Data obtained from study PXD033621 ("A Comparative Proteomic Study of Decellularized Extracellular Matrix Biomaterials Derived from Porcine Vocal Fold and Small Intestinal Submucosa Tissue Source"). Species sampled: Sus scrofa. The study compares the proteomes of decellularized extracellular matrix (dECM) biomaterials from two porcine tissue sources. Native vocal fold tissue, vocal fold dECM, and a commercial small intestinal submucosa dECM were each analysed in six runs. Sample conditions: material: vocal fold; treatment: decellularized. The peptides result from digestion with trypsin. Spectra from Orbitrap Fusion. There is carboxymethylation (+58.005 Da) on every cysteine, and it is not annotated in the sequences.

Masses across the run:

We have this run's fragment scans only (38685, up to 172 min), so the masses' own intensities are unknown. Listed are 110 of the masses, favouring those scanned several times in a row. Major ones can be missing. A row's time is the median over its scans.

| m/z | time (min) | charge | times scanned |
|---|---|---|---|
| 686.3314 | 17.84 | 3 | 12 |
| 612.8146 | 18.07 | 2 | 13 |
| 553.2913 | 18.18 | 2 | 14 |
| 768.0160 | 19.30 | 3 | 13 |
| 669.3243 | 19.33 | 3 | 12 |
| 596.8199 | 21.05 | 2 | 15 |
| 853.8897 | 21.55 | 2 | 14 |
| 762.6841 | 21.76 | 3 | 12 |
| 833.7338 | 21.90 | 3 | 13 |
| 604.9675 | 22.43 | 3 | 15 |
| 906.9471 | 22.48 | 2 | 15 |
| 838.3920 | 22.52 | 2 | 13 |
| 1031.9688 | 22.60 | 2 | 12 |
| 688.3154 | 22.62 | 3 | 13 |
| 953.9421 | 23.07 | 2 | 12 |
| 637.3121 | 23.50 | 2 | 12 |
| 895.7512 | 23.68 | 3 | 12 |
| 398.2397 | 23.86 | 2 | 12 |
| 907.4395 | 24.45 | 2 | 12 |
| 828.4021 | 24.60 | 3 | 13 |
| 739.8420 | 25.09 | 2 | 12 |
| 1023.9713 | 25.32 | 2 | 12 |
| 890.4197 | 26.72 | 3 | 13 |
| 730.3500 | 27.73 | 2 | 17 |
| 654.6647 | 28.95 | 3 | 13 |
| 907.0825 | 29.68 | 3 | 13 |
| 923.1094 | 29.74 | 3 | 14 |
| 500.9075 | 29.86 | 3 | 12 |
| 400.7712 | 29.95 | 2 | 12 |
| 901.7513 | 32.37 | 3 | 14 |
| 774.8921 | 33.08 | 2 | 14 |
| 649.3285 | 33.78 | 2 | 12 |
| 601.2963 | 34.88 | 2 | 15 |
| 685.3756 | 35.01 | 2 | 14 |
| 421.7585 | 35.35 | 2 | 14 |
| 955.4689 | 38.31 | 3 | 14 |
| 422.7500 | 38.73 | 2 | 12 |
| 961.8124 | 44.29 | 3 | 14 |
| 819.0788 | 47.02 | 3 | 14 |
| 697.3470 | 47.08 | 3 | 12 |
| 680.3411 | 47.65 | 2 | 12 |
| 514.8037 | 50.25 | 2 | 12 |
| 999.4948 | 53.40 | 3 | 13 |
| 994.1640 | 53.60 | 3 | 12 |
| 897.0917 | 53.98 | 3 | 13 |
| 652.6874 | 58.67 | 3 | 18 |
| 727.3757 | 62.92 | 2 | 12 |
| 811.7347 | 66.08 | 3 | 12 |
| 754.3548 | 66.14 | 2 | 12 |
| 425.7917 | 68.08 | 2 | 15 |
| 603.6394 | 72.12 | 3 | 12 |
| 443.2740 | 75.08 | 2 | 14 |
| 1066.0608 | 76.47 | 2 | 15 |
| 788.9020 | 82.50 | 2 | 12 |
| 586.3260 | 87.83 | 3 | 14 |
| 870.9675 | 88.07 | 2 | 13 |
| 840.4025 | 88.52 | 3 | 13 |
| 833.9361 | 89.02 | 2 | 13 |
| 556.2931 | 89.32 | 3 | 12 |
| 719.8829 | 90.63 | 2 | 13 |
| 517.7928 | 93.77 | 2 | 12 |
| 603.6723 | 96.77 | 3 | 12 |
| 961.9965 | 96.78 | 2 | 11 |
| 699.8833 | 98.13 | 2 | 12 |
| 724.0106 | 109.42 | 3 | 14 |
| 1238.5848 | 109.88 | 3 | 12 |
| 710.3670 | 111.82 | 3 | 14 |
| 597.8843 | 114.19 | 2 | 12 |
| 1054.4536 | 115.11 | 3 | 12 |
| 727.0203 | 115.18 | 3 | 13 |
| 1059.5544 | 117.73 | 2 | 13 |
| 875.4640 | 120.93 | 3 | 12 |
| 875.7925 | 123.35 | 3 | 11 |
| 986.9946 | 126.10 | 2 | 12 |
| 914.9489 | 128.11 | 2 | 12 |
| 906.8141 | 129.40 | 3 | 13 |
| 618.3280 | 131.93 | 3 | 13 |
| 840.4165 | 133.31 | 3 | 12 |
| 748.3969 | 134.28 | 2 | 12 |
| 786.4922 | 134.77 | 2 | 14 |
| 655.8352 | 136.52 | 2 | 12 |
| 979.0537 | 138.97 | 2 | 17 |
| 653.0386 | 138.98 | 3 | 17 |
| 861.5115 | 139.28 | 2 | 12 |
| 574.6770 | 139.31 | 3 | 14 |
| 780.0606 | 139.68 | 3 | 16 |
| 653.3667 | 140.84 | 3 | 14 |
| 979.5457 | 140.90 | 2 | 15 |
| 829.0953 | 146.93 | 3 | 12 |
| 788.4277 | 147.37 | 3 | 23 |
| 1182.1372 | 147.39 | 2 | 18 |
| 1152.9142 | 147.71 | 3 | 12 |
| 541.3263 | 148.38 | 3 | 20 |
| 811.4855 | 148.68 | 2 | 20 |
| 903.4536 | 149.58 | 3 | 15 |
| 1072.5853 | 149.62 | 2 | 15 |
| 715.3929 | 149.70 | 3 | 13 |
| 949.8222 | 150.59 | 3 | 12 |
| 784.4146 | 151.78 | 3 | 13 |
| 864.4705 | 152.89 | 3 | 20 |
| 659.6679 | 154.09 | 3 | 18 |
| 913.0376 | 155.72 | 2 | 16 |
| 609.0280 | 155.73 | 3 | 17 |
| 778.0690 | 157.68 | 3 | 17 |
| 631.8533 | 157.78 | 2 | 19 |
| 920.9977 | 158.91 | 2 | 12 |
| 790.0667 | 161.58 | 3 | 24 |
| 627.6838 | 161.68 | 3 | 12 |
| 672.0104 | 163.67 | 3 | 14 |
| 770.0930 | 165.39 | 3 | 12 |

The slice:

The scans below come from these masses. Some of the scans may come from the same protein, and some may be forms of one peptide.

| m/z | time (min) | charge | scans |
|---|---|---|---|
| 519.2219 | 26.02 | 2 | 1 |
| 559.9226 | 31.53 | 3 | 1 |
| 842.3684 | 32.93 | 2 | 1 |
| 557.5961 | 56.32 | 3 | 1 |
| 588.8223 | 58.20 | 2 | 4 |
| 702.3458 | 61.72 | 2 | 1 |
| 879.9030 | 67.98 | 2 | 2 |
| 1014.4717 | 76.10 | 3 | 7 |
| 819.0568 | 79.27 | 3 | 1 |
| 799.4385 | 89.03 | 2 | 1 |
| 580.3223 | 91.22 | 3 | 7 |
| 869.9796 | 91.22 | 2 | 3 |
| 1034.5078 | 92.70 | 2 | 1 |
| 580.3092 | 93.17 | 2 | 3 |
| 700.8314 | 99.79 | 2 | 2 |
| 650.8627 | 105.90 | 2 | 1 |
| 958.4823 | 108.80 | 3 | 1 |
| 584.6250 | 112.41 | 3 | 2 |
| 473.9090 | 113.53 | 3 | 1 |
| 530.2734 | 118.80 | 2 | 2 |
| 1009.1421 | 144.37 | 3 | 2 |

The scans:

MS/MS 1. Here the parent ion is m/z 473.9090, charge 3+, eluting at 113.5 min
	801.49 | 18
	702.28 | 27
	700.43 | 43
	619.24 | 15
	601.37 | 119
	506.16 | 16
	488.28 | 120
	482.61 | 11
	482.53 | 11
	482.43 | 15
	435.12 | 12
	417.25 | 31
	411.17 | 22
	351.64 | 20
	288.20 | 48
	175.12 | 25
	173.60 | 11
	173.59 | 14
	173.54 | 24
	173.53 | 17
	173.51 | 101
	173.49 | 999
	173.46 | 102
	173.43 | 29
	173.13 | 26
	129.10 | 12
Fragment matches: 175.12 (y1); 288.20 (y2); 417.25 (y3); 435.12 (b4); 488.28 (y4); 506.16 (b5); 601.37 (y5); 619.24 (b6); 700.43 (y6); 702.28 (b7-18); 801.49 (y7)
Rank 1: CADSALTVLAELR [confident, 99%]

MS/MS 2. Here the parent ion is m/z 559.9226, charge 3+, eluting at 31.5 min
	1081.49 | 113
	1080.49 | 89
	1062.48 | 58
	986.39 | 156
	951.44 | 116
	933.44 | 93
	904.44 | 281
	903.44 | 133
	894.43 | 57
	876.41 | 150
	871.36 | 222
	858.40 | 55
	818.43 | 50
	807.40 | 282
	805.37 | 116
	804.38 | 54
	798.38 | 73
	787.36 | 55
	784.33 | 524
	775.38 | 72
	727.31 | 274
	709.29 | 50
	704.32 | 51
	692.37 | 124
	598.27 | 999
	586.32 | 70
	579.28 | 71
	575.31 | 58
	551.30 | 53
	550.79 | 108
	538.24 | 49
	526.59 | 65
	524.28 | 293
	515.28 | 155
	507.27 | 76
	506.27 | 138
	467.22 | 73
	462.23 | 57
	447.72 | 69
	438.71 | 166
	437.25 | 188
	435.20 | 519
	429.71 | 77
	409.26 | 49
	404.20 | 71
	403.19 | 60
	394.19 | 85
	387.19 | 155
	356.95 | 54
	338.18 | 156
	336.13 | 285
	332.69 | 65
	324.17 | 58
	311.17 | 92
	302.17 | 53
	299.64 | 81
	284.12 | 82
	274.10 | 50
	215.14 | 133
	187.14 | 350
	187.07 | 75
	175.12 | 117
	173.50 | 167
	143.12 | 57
Fragment matches: 175.12 (y1); 187.07 (int(AD)); 274.10 (int(ADS)); 284.12 (int(PAD)); 299.64 (y4^2); 302.17 (b6-18^2); 311.17 (b6^2); 324.17 (int(SHV)); 336.13 (y2); 338.18 (b3); 404.20 (b8^2); 409.26 (a4); 435.20 (y3); 437.25 (b4); 438.71 (b9-18^2); 447.72 (b9^2); 467.22 (b10-18^2); 506.27 (b5-18); 524.28 (b5); 598.27 (y4); 692.37 (b7); 709.29 (y5-18); 727.31 (y5); 784.33 (y6); 807.40 (b8); 871.36 (y7); 876.41 (b9-18); 894.43 (b9); 933.44 (b10-18); 951.44 (b10); 986.39 (y8); 1062.48 (b11-18); 1080.49 (b11); 1081.49 (b11 isotope)
Rank 1: LSHVSPADSGEYVCR [confident, 99%]

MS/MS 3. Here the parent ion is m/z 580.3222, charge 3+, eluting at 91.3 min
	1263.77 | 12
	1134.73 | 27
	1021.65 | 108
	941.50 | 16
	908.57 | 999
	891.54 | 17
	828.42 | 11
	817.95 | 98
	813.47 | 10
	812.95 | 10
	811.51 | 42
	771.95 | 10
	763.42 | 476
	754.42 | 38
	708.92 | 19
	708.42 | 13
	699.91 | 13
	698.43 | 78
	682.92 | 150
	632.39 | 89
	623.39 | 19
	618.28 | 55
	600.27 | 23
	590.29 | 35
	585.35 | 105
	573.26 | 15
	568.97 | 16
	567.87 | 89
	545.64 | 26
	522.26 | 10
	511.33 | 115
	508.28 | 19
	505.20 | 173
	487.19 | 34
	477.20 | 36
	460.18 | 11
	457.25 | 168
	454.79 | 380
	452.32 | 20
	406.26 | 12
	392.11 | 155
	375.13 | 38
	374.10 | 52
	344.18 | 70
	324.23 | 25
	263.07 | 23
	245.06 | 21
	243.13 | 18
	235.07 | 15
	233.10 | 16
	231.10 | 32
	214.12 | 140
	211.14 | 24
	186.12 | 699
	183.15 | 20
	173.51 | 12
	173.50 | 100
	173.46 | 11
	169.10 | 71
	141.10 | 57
Fragment matches: 183.15 (int(LP-28)); 186.12 (a2); 211.14 (int(LP)); 214.12 (b2); 231.10 (int(TE)); 235.07 (int(CT-28)); 243.13 (int(EL)); 245.06 (int(CT-18)); 263.07 (int(CT)); 324.23 (int(LLP)); 344.18 (int(TEL)); 374.10 (int(CTE-18)); 375.13 (b3); 392.11 (int(CTE)); 406.26 (y7^2); 452.32 (int(PLIK)); 454.79 (y8^2); 457.25 (y4); 505.20 (int(CTEL)); 511.33 (y9^2); 567.87 (y10^2); 585.35 (y5); 623.39 (y11-18^2); 632.39 (y11^2); 682.92 (y12^2); 698.43 (y6); 754.42 (b13^2); 763.42 (y13^2); 811.51 (y7); 891.54 (y8-17); 908.57 (y8); 1021.65 (y9); 1134.73 (y10); 1263.77 (y11)
Rank 1: NVCTELLPLIKPQGR [confident, 99%]

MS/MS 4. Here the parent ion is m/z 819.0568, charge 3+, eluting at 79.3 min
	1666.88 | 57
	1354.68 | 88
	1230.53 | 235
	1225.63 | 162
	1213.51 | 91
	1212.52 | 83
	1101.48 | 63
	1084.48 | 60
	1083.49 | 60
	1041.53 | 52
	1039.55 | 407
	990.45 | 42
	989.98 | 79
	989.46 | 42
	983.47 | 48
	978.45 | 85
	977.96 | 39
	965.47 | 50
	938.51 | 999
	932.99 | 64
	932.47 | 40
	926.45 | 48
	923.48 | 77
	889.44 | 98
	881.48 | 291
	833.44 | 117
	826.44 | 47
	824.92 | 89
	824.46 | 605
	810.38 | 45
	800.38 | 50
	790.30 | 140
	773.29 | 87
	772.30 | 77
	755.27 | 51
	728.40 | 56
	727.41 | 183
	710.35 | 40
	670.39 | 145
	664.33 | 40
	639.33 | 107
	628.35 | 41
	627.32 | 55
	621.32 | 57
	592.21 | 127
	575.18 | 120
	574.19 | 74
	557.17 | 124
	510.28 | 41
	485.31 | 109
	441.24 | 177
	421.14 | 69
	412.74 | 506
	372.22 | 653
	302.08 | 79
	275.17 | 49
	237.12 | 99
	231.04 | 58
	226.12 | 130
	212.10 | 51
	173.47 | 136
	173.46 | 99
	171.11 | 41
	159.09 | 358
Fragment matches: 159.09 (imm. W); 212.10 (int(NP)); 226.12 (int(PQ)); 231.04 (b2-18); 275.17 (y2); 302.08 (b3-18); 372.22 (y3); 412.74 (y8^2); 421.14 (b4); 441.24 (y9^2); 485.31 (y4); 574.19 (b6-18); 575.18 (b6-17); 592.21 (b6); 639.33 (int(PTPTLE)); 670.39 (y6); 727.41 (y7); 772.30 (b8-18); 790.30 (b8); 824.46 (y8); 824.92 (y16-17^2); 833.44 (y16^2); 881.48 (y9); 923.48 (y18-18^2); 938.51 (y10); 1039.55 (y11); 1083.49 (b11-18); 1101.48 (b11); 1212.52 (b12-18); 1213.51 (b12-17); 1225.63 (y12); 1230.53 (b12); 1354.68 (y13)
Rank 1: CSATGNPTPTLEWTGGPGGQLPQK [confident, 99%]

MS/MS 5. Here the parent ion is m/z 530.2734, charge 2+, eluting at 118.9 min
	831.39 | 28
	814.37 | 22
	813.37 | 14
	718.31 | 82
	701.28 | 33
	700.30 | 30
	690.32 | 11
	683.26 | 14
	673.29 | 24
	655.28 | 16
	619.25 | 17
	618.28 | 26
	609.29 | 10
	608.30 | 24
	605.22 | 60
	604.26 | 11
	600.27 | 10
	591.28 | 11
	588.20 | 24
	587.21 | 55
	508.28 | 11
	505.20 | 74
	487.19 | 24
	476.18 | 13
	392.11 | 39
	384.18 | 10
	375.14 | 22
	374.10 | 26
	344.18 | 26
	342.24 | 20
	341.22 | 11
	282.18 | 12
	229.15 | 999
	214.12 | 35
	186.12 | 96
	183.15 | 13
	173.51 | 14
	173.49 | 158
Against scan 3, the neutral mass is about 679.41 Da lighter. Shared peaks include scan 3's b2 and b3. Shifted by that mass: scan 3's y8 to 229.15 (y2 here), y9 to 342.24 (y3 here).
Fragment matches: 186.12 (a2); 214.12 (b2); 229.15 (y2); 342.24 (y3); 344.18 (int(TEL)); 374.10 (int(CTE-18)); 375.14 (b3); 392.11 (int(CTE)); 476.18 (b4); 505.20 (int(CTEL)); 587.21 (b5-18); 588.20 (b5-17); 605.22 (b5); 700.30 (b6-18); 701.28 (b6-17); 718.31 (b6); 814.37 (b7-17); 831.39 (b7)
Rank 1: NVCTELLPL [confident, 99%]

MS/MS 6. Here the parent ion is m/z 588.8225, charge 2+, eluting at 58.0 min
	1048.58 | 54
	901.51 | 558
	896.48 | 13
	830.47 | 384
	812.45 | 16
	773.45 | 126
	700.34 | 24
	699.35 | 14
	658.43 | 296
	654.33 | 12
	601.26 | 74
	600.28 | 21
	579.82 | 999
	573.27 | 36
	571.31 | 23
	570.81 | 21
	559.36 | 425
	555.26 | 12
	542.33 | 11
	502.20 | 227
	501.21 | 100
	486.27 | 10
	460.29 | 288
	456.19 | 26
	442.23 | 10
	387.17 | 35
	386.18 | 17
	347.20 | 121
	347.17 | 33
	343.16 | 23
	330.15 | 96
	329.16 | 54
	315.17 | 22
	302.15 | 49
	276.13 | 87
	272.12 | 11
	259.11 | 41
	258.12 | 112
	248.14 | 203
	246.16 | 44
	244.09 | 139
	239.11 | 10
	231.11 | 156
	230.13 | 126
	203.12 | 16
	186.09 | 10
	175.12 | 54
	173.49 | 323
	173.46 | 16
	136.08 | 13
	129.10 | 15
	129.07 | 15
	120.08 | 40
Fragment matches: 120.08 (imm. F); 129.07 (int(AG)); 175.12 (y1); 244.09 (int(AGD)); 246.16 (y2); 248.14 (a2); 258.12 (b2-18); 259.11 (b2-17); 272.12 (int(GDV)); 276.13 (b2); 329.16 (b3-18); 330.15 (b3-17); 343.16 (int(AGDV)); 347.17 (b3); 347.20 (y3); 386.18 (b4-18); 387.17 (b4-17); 460.29 (y4); 501.21 (b5-18); 502.20 (b5-17); 542.33 (y5-17); 559.36 (y5); 579.82 (precursor-18^2); 600.28 (b6-18); 601.26 (b6-17); 658.43 (y6); 699.35 (b7-18); 700.34 (b7-17); 773.45 (y7); 830.47 (y8); 901.51 (y9); 1048.58 (y10)
Rank 1: QFAGDVVLTAR [confident, 99%]

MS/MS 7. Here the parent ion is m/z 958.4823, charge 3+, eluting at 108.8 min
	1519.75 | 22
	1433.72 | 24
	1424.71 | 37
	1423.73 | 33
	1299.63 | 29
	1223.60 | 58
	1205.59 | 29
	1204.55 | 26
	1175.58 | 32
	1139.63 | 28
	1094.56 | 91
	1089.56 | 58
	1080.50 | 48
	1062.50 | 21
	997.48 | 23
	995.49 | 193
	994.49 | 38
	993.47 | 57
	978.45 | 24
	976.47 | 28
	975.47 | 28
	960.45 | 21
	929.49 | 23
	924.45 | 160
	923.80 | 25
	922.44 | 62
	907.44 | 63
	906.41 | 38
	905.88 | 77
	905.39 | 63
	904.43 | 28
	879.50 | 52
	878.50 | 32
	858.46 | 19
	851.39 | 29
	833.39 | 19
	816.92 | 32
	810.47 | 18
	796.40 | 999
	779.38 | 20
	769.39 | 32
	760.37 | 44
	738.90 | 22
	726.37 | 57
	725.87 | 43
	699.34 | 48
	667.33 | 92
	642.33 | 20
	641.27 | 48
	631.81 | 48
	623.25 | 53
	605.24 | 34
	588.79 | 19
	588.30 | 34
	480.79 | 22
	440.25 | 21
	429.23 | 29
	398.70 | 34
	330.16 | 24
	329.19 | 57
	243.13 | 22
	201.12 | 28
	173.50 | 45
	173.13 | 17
Fragment matches: 173.13 (int(SI-28)); 201.12 (int(SI)); 243.13 (int(LE)); 329.19 (y3); 330.16 (int(SLE)); 398.70 (y8^2); 429.23 (int(VSLE)); 440.25 (int(PLAAS)); 623.25 (b6-18); 641.27 (b6); 699.34 (y7); 779.38 (y8-17); 796.40 (y8); 833.39 (b8-18); 851.39 (b8); 904.43 (b9-18); 907.44 (y9-17); 922.44 (b9); 924.45 (y9); 975.47 (b10-18); 976.47 (b10-18 isotope); 978.45 (y10-17); 993.47 (b10); 995.49 (y10); 1062.50 (b11-18); 1080.50 (b11); 1094.56 (y11); 1175.58 (b12-18); 1205.59 (y12-18); 1223.60 (y12); 1423.73 (y14); 1519.75 (b16-18)
Rank 1: ATFSSM(ox)PLAASISAVSLEVAQPGPSEGPR [confident, 99%]

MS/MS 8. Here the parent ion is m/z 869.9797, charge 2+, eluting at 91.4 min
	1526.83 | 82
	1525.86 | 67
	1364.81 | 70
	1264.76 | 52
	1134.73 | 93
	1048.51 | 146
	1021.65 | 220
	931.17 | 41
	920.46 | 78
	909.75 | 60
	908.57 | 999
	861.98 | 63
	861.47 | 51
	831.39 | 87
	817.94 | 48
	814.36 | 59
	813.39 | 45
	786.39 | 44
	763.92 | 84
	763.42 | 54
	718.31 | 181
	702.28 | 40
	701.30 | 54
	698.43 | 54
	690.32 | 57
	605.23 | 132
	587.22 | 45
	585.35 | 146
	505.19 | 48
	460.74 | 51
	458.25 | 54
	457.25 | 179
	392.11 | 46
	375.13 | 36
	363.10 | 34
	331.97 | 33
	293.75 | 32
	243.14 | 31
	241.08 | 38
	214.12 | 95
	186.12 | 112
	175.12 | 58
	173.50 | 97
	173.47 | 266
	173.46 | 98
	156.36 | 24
The same neutral mass as scan 3, in a different charge state and at about the same time. Shared peaks include that scan's b3, y4, y5, y6, y8, y9, y10 and y13^2.
Fragment matches: 175.12 (y1); 186.12 (a2); 214.12 (b2); 243.14 (int(EL)); 375.13 (b3); 392.11 (int(CTE)); 457.25 (y4); 505.19 (int(CTEL)); 585.35 (y5); 587.22 (b5-18); 605.23 (b5); 690.32 (a6); 698.43 (y6); 718.31 (b6); 763.42 (y13^2); 763.92 (y13^2 isotope); 813.39 (b7-18); 814.36 (b7-17); 831.39 (b7); 861.47 (precursor-17^2); 861.98 (precursor-17^2 isotope); 908.57 (y8); 1021.65 (y9); 1134.73 (y10); 1364.81 (y12); 1525.86 (y13)
Rank 1: NVCTELLPLIKPQGR [confident, 99%]

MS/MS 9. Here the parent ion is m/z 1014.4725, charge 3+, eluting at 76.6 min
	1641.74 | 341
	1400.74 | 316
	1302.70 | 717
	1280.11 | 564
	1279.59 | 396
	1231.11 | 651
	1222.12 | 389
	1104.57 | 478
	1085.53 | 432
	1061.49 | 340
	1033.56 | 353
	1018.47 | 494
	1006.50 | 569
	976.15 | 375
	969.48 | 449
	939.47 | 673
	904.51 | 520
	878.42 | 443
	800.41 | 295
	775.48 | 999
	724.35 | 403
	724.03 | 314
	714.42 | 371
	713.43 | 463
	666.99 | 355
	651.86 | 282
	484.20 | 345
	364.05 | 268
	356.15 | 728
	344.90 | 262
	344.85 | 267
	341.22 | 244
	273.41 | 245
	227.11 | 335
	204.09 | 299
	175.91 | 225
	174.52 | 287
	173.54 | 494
Fragment matches: -
Rank 1: no confident match

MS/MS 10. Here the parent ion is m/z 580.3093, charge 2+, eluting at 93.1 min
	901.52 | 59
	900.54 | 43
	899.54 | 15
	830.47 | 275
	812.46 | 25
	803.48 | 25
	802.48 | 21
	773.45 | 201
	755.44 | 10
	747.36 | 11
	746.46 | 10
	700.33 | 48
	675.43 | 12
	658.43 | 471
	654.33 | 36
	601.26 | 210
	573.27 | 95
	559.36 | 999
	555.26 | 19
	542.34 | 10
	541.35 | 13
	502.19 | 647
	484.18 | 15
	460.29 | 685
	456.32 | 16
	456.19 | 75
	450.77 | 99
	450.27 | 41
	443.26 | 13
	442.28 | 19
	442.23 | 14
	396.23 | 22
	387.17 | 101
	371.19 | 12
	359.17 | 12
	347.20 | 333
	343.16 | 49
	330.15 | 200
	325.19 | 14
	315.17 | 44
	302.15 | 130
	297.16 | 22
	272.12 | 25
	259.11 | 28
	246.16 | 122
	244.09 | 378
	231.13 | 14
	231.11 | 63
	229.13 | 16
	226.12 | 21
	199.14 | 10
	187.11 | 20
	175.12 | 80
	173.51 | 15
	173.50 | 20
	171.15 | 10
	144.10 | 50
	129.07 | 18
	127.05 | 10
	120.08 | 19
Against scan 6, the neutral mass is about 17.03 Da lighter. Recurring here: scan 6's y2, y3, y4, y5, y6, y7, y8 and y9. Moved by the same mass: that scan's b2 to 259.11, b3 to 330.15.
Fragment matches: 120.08 (imm. F); 129.07 (int(AG)); 171.15 (int(VV-28)); 175.12 (y1); 199.14 (int(VV)); 229.13 (y2-17); 231.11 (a2); 244.09 (int(AGD)); 246.16 (y2); 259.11 (b2); 272.12 (int(GDV)); 302.15 (a3); 330.15 (b3); 343.16 (int(AGDV)); 347.20 (y3); 359.17 (a4); 371.19 (int(GDVV)); 387.17 (b4); 442.28 (y4-18); 443.26 (y4-17); 460.29 (y4); 484.18 (b5-18); 502.19 (b5); 541.35 (y5-18); 559.36 (y5); 573.27 (a6); 601.26 (b6); 658.43 (y6); 700.33 (b7); 755.44 (y7-18); 773.45 (y7); 812.46 (y8-18); 830.47 (y8); 901.52 (y9)
Rank 1: (pyro)-QFAGDVVLTAR [confident, 99%]

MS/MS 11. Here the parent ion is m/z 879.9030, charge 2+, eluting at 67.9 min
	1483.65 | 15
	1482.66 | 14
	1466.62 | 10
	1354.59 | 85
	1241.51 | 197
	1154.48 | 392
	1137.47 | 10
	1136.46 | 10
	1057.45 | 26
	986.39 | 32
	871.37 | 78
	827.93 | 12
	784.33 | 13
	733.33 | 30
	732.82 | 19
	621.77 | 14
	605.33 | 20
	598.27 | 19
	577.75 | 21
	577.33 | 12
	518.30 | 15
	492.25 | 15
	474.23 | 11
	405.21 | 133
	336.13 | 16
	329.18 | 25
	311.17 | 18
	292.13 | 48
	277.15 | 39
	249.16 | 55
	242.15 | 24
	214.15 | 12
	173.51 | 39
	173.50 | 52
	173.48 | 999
Fragment matches: 214.15 (int(QL-28)); 242.15 (int(QL)); 249.16 (a2); 277.15 (b2); 292.13 (int(YQ)); 311.17 (int(QLS-18)); 329.18 (int(QLS)); 336.13 (y2); 405.21 (b3); 492.25 (int(YQLS)); 518.30 (b4); 577.33 (a5); 577.75 (y10^2); 598.27 (y4); 605.33 (b5); 732.82 (y13-18^2); 733.33 (y13-18^2 isotope); 784.33 (y6); 871.37 (y7); 986.39 (y8); 1154.48 (y10); 1241.51 (y11); 1354.59 (y12); 1482.66 (y13)
Rank 1: LYQLSPADSGEYVCR [confident, 99%]

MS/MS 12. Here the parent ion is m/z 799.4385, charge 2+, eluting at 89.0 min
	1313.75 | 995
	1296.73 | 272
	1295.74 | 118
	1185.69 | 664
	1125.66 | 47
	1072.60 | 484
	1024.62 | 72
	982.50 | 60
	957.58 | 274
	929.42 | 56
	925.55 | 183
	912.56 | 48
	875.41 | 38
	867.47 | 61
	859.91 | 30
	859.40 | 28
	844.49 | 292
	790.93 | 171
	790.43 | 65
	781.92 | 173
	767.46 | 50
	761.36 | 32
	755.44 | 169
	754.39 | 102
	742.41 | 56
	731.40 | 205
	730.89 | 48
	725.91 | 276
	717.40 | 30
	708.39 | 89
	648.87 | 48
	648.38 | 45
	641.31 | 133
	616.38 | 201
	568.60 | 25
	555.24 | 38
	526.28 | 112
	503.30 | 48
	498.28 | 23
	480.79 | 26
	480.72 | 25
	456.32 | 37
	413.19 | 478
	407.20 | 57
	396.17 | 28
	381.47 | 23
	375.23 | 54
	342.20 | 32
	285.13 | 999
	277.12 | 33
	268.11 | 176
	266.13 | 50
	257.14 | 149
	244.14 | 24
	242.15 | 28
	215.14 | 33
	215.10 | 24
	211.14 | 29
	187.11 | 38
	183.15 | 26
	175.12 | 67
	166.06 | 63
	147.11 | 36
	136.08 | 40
Fragment matches: 175.12 (y1); 242.15 (int(QL)); 257.14 (a2); 266.13 (int(HQ)); 285.13 (b2); 342.20 (int(LDI)); 375.23 (y3); 396.17 (b3-17); 413.19 (b3); 503.30 (y4); 526.28 (b4); 616.38 (y5); 641.31 (b5); 648.38 (y11-18^2); 648.87 (y11-17^2); 717.40 (y12-17^2); 725.91 (y12^2); 731.40 (y6); 754.39 (b6); 790.43 (precursor-18^2); 790.93 (precursor-17^2); 844.49 (y7); 867.47 (b7); 957.58 (y8); 982.50 (b8); 1072.60 (y9); 1185.69 (y10); 1295.74 (y11-18); 1296.73 (y11-17); 1313.75 (y11)
Rank 1: FHQLDIIDLQSIR [confident, 99%]

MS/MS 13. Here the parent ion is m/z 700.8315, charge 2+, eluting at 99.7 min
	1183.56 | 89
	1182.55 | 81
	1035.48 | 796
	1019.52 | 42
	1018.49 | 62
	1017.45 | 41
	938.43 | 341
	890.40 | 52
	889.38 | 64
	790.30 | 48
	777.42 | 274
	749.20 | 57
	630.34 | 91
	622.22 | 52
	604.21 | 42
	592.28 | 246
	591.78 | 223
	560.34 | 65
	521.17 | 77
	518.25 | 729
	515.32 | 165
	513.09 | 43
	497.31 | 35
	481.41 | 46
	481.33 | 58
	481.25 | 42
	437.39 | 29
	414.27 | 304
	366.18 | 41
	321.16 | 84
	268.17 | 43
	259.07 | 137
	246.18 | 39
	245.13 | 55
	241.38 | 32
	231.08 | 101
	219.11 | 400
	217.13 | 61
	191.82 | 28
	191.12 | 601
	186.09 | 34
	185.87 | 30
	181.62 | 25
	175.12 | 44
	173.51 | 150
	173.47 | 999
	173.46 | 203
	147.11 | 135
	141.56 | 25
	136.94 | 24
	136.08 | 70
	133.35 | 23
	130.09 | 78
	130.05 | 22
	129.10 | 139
Fragment matches: 129.10 (y1-18); 130.09 (y1-17); 147.11 (y1); 191.12 (a2); 217.13 (int(FP-28)); 219.11 (b2); 231.08 (int(PC-28)); 245.13 (int(FP)); 246.18 (y2); 259.07 (int(PC)); 268.17 (int(PAV)); 366.18 (b3); 414.27 (y4); 497.31 (y5-18); 515.32 (y5); 518.25 (y9^2); 521.17 (int(PCFD)); 591.78 (y10^2); 592.28 (y10^2 isotope); 622.22 (int(PCFDT)); 630.34 (y6); 777.42 (y7); 938.43 (y8); 1035.48 (y9); 1182.55 (y10)
Rank 1: AFFPCFDTPAVK [confident, 99%]

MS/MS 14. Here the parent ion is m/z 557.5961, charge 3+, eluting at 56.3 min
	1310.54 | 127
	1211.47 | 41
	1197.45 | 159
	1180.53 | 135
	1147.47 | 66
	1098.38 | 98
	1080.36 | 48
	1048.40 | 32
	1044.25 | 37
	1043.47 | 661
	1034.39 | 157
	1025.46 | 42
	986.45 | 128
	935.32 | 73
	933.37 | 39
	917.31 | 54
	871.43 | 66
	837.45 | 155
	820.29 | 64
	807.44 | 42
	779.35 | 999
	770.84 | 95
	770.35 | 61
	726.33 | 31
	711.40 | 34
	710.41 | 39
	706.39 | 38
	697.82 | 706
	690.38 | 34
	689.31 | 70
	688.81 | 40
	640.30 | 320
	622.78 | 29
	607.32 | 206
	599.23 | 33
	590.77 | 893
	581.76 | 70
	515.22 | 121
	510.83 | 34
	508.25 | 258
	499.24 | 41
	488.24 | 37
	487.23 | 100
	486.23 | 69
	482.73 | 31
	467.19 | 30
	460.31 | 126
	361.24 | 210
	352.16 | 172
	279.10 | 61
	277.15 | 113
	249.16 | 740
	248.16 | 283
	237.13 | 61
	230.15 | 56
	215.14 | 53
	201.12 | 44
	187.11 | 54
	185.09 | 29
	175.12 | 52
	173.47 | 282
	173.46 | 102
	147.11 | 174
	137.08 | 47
Fragment matches: 147.11 (y1); 215.14 (int(LT)); 230.15 (y2-18); 237.13 (int(VH)); 248.16 (y2); 249.16 (a2); 277.15 (b2); 279.10 (int(YD)); 352.16 (int(DVH)); 361.24 (y3); 460.31 (y4); 515.22 (int(YDVH)); 581.76 (y10-18^2); 590.77 (y10^2); 640.30 (y11^2); 688.81 (y12-18^2); 689.31 (y12-17^2); 697.82 (y12^2); 710.41 (y6); 770.35 (y13-18^2); 770.84 (y13-18^2 isotope); 779.35 (y13^2); 871.43 (y7); 986.45 (y8); 1025.46 (y9-18); 1043.47 (y9); 1048.40 (b9); 1180.53 (y10); 1211.47 (b10); 1310.54 (b11)
Rank 1: LYDVHGDCSYVLTK [confident, 99%]

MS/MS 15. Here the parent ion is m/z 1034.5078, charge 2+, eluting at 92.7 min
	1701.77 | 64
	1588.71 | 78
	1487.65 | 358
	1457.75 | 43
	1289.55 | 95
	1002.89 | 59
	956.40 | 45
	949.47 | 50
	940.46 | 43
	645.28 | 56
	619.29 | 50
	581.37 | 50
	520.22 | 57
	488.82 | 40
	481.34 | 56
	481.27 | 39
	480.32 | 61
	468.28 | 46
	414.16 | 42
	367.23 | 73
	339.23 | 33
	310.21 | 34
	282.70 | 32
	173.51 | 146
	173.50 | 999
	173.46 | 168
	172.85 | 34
Fragment matches: 310.21 (int(LPV)); 367.23 (b4); 480.32 (b5); 520.22 (y4); 581.37 (b6); 619.29 (y5); 645.28 (y11^2); 940.46 (y17-18^2); 949.47 (y17^2); 1289.55 (y11); 1487.65 (y13); 1588.71 (y14); 1701.77 (y15)
Rank 1: GLPVLTPTPTVCPDVPSCR [fairly confident, 90%]

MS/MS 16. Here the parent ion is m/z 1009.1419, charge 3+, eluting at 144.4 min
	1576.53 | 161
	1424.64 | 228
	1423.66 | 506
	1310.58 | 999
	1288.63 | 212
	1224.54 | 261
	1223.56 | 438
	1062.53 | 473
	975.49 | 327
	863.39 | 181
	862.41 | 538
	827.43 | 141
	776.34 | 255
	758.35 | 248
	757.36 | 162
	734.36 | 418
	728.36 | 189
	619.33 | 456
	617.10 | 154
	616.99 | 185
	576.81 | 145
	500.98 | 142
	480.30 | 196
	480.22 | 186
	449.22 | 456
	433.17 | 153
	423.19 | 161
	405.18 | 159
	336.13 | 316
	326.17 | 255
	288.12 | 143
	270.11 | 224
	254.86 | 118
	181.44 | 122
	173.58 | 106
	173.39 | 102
Fragment matches: 270.11 (b3-18); 288.12 (b3); 326.17 (int(PEV)); 336.13 (y2); 423.19 (y7-17^2); 433.17 (b4-18); 449.22 (y3); 619.33 (y5); 734.36 (y6); 758.35 (b7-18); 776.34 (b7); 862.41 (y7); 863.39 (b8); 975.49 (y8); 1062.53 (y9); 1223.56 (y10); 1310.58 (y11); 1423.66 (y12)
Rank 1: AESYPEVSIDQVGQVLSCSLQDGLICR [confident, 99%]

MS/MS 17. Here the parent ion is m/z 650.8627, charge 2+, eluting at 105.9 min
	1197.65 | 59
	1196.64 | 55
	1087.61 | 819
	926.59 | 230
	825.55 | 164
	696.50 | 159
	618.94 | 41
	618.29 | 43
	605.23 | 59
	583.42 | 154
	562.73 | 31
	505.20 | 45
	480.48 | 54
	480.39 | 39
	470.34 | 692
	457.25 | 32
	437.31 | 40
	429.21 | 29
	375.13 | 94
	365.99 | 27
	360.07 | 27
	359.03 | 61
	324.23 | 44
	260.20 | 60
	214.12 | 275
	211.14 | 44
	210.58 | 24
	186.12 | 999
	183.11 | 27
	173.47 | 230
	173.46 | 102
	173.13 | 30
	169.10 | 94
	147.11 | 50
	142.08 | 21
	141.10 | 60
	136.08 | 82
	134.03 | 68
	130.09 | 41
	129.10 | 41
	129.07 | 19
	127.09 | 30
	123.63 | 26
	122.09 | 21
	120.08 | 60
Compared with scan 5, the neutral mass is about 241.18 Da heavier. Shared peaks include scan 5's b2, b3 and b5. Shifted by that mass: scan 5's y2 to 470.34 (y4 here), y3 to 583.42 (y5 here).
Fragment matches: 129.10 (y1-18); 130.09 (y1-17); 147.11 (y1); 186.12 (a2); 211.14 (int(LP)); 214.12 (b2); 260.20 (y2); 324.23 (int(LLP)); 375.13 (b3); 437.31 (int(LLPL)); 470.34 (y4); 505.20 (int(CTEL)); 583.42 (y5); 605.23 (b5); 696.50 (y6); 825.55 (y7); 926.59 (y8); 1087.61 (y9)
Rank 1: NVCTELLPLIK [confident, 99%]

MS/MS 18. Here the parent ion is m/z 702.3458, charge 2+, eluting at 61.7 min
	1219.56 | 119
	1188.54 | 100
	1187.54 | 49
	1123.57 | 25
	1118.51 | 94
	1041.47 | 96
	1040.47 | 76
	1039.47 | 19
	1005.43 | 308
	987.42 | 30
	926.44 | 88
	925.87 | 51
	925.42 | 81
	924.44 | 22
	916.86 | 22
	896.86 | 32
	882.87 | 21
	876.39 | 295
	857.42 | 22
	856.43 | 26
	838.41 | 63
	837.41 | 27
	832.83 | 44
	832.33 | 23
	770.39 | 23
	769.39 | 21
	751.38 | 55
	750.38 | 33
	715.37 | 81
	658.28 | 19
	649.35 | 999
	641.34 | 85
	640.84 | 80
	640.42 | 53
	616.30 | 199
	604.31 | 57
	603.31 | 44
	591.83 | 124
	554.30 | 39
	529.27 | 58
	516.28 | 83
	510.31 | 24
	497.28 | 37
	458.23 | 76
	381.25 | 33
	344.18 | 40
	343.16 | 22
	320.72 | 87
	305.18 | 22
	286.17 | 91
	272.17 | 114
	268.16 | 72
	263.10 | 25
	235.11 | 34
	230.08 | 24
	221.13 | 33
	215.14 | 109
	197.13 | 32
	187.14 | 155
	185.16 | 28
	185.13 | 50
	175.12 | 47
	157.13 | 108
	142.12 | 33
Fragment matches: 157.13 (a2); 175.12 (y1); 185.13 (b2); 268.16 (b3-18); 272.17 (y2); 286.17 (b3); 344.18 (int(TLE)); 381.25 (b4-18); 458.23 (y4); 529.27 (y5); 616.30 (y6); 715.37 (y7); 876.39 (y8); 987.42 (y9-18); 1005.43 (y9); 1118.51 (y10); 1219.56 (y11)
Rank 1: AITLECVSAGEPR [confident, 99%]
Probable co-eluting peptide: LTFDSSFSPNTGK/2 at m/z 700.84, with 215.14 (b2); 305.18 (y3); 516.28 (y5); 603.31 (y6); 750.38 (y7); 837.41 (y8); 924.44 (y9); 1039.47 (y10)

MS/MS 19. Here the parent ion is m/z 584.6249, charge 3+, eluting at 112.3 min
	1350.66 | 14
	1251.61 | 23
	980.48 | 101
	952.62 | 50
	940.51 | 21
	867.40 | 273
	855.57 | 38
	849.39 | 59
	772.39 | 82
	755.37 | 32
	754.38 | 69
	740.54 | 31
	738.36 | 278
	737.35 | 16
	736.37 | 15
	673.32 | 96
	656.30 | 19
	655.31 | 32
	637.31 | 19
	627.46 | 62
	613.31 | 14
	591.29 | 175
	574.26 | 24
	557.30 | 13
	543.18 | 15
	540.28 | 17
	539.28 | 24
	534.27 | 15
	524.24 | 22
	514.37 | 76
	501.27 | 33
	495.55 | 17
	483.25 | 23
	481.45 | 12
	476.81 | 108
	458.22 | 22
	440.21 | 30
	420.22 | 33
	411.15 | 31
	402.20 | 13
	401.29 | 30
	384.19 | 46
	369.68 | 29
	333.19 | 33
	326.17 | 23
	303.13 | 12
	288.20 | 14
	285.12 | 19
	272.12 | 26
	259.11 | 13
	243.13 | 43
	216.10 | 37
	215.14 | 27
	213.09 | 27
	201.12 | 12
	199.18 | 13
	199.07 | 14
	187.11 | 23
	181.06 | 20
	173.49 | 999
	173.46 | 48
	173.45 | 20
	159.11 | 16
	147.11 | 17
Fragment matches: 147.11 (y1); 159.11 (int(SV-28)); 187.11 (int(SV)); 199.07 (b2-17); 215.14 (int(LE-28)); 216.10 (b2); 243.13 (int(LE)); 259.11 (int(GNS)); 272.12 (int(VGD)); 285.12 (b3-18); 303.13 (b3); 333.19 (y2); 369.68 (y6^2); 384.19 (b4-18); 402.20 (b4); 420.22 (y3); 483.25 (b5-18); 501.27 (b5); 534.27 (y4); 540.28 (y9^2); 574.26 (y5-17); 591.29 (y5); 655.31 (b7-18); 673.32 (b7); 738.36 (y6); 754.38 (b8-18); 772.39 (b8); 849.39 (y7-18); 867.40 (y7); 980.48 (y8); 1251.61 (y11); 1350.66 (y12)
Rank 1: SQSVVGDVLEFGNSWK [confident, 99%]

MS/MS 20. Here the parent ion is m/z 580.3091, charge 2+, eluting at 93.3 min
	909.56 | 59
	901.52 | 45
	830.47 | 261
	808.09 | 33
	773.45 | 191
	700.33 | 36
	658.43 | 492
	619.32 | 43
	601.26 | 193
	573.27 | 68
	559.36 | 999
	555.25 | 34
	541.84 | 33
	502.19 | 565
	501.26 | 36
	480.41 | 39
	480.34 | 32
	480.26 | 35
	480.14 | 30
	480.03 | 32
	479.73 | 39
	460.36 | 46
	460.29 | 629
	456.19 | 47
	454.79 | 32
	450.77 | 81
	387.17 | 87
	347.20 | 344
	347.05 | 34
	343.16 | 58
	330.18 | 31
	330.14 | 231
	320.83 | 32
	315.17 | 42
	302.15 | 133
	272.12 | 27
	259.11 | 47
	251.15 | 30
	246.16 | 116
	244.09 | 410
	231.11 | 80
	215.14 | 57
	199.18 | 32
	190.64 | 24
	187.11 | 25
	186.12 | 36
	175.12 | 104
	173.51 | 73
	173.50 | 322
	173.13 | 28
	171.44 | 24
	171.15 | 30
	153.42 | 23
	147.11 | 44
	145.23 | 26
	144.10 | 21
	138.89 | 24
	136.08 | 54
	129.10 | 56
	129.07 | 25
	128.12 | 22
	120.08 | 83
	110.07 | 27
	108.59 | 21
The same precursor as scan 10 and at about the same time. Shared peaks include scan 10's y2, y3, y4, y5, y6, y7, y8 and y9.
Fragment matches: 120.08 (imm. F); 129.07 (int(AG)); 175.12 (y1); 215.14 (int(LT)); 231.11 (a2); 244.09 (int(AGD)); 246.16 (y2); 259.11 (b2); 272.12 (int(GDV)); 302.15 (a3); 330.14 (b3); 330.18 (y3-17); 343.16 (int(AGDV)); 347.20 (y3); 387.17 (b4); 460.29 (y4); 502.19 (b5); 559.36 (y5); 573.27 (a6); 601.26 (b6); 658.43 (y6); 700.33 (b7); 773.45 (y7); 830.47 (y8); 901.52 (y9)
Rank 1: (pyro)-QFAGDVVLTAR [confident, 99%]

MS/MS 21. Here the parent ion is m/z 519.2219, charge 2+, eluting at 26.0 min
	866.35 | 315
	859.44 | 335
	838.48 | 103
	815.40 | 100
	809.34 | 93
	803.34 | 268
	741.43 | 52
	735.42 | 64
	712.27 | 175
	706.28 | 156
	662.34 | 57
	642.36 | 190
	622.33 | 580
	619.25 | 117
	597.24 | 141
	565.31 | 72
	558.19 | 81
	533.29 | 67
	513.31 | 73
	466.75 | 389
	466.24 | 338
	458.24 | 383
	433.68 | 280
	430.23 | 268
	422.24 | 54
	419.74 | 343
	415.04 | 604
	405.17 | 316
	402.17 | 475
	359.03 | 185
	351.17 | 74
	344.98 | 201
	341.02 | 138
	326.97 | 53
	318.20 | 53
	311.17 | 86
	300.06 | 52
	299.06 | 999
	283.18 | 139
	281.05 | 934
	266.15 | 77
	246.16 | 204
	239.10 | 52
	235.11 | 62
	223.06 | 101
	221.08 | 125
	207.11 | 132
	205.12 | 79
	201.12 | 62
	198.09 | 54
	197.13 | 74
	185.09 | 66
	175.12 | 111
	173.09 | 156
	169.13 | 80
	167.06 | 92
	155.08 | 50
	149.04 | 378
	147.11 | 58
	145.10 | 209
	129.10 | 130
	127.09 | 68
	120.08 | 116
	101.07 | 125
Fragment matches: 120.08 (imm. F); 175.12 (y1); 207.11 (a2); 235.11 (b2); 246.16 (y2); 402.17 (y7^2); 458.24 (y4); 619.25 (y5); 706.28 (y6); 803.34 (y7)
Rank 1: FSPSCPDAR [confident, 99%]

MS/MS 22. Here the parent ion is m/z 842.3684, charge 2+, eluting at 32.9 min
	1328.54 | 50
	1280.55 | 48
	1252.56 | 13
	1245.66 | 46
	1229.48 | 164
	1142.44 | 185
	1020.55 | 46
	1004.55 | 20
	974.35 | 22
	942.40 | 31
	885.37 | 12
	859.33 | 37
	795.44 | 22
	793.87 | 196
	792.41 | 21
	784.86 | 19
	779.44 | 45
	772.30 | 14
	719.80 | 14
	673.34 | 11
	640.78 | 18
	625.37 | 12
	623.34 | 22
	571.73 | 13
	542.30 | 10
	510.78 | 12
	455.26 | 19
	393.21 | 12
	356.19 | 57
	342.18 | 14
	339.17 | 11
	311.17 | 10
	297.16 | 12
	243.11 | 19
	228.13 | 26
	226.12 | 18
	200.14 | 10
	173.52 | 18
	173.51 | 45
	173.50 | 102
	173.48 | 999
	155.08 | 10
Fragment matches: 200.14 (a2); 228.13 (b2); 339.17 (b3-17); 342.18 (int(NQV)); 356.19 (b3); 455.26 (b4); 542.30 (b5); 571.73 (y10^2); 719.80 (y13-18^2); 772.30 (y6); 859.33 (y7); 974.35 (y8); 1142.44 (y10); 1229.48 (y11); 1328.54 (y12)
Rank 1: LNQVSPADSGEYSCR [confident, 99%]

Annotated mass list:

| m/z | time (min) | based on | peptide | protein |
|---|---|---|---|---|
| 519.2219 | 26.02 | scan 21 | FSPSCPDAR | MUC5B |
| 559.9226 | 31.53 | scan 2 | LSHVSPADSGEYVCR | Basement membrane-specific heparan sulfate proteoglycan core protein (A0A481BCW8) |
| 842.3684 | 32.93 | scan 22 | LNQVSPADSGEYSCR | Basement membrane-specific heparan sulfate proteoglycan core protein (A0A481BCW8) |
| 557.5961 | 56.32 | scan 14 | LYDVHGDCSYVLTK | MUC5B |
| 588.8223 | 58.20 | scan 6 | QFAGDVVLTAR | CBR1 |
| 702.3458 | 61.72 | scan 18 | AITLECVSAGEPR | Basement membrane-specific heparan sulfate proteoglycan core protein (A0A481BCW8) |
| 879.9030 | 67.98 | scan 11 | LYQLSPADSGEYVCR | Basement membrane-specific heparan sulfate proteoglycan core protein (A0A481BCW8) |
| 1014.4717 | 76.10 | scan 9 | unassigned | - |
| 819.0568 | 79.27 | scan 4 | CSATGNPTPTLEWTGGPGGQLPQK | Basement membrane-specific heparan sulfate proteoglycan core protein (A0A481BCW8) |
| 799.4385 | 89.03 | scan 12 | FHQLDIIDLQSIR | CBR1 |
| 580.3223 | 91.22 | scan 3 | NVCTELLPLIKPQGR | CBR1 |
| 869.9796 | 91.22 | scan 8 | NVCTELLPLIKPQGR | CBR1 |
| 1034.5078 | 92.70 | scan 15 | GLPVLTPTPTVCPDVPSCR | MUC5B |
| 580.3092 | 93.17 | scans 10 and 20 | (pyro)-QFAGDVVLTAR | CBR1 |
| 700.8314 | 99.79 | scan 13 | AFFPCFDTPAVK | RNPEP |
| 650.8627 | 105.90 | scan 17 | NVCTELLPLIK | CBR1 |
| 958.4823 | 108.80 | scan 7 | ATFSSM(ox)PLAASISAVSLEVAQPGPSEGPR | Basement membrane-specific heparan sulfate proteoglycan core protein (A0A481BCW8) |
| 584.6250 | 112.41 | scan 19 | SQSVVGDVLEFGNSWK | MUC5B |
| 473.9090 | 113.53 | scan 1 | CADSALTVLAELR | MUC5B |
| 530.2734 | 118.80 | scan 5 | NVCTELLPL | CBR1 |
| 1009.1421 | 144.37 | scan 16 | AESYPEVSIDQVGQVLSCSLQDGLICR | MUC5B |

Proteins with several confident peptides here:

- Scans 1, 14, 15, 16, 19 and 21: 6 peptides of Mucin 5B, oligomeric mucus/gel-forming (MUC5B, A0A8W4FBP7). These scans cover residues 389-402, 404-416, 993-1017, 3308-3334 and 4244-4262 of its 4385 residues.
- Scans 2, 4, 7, 11, 18 and 22: 6 peptides of Basement membrane-specific heparan sulfate proteoglycan core protein (A0A481BCW8). These scans cover residues 1499-1527, 1891-1914, 2109-2123, 2793-2807, 2893-2907 and 3142-3154 of its 4403 residues.
- Scans 3, 5, 6, 8, 10, 12, 17 and 20: 5 peptides of Carbonyl reductase [NADPH] 1 (CBR1, Q28960). These scans cover residues 28-38, 59-71 and 120-134 of its 289 residues.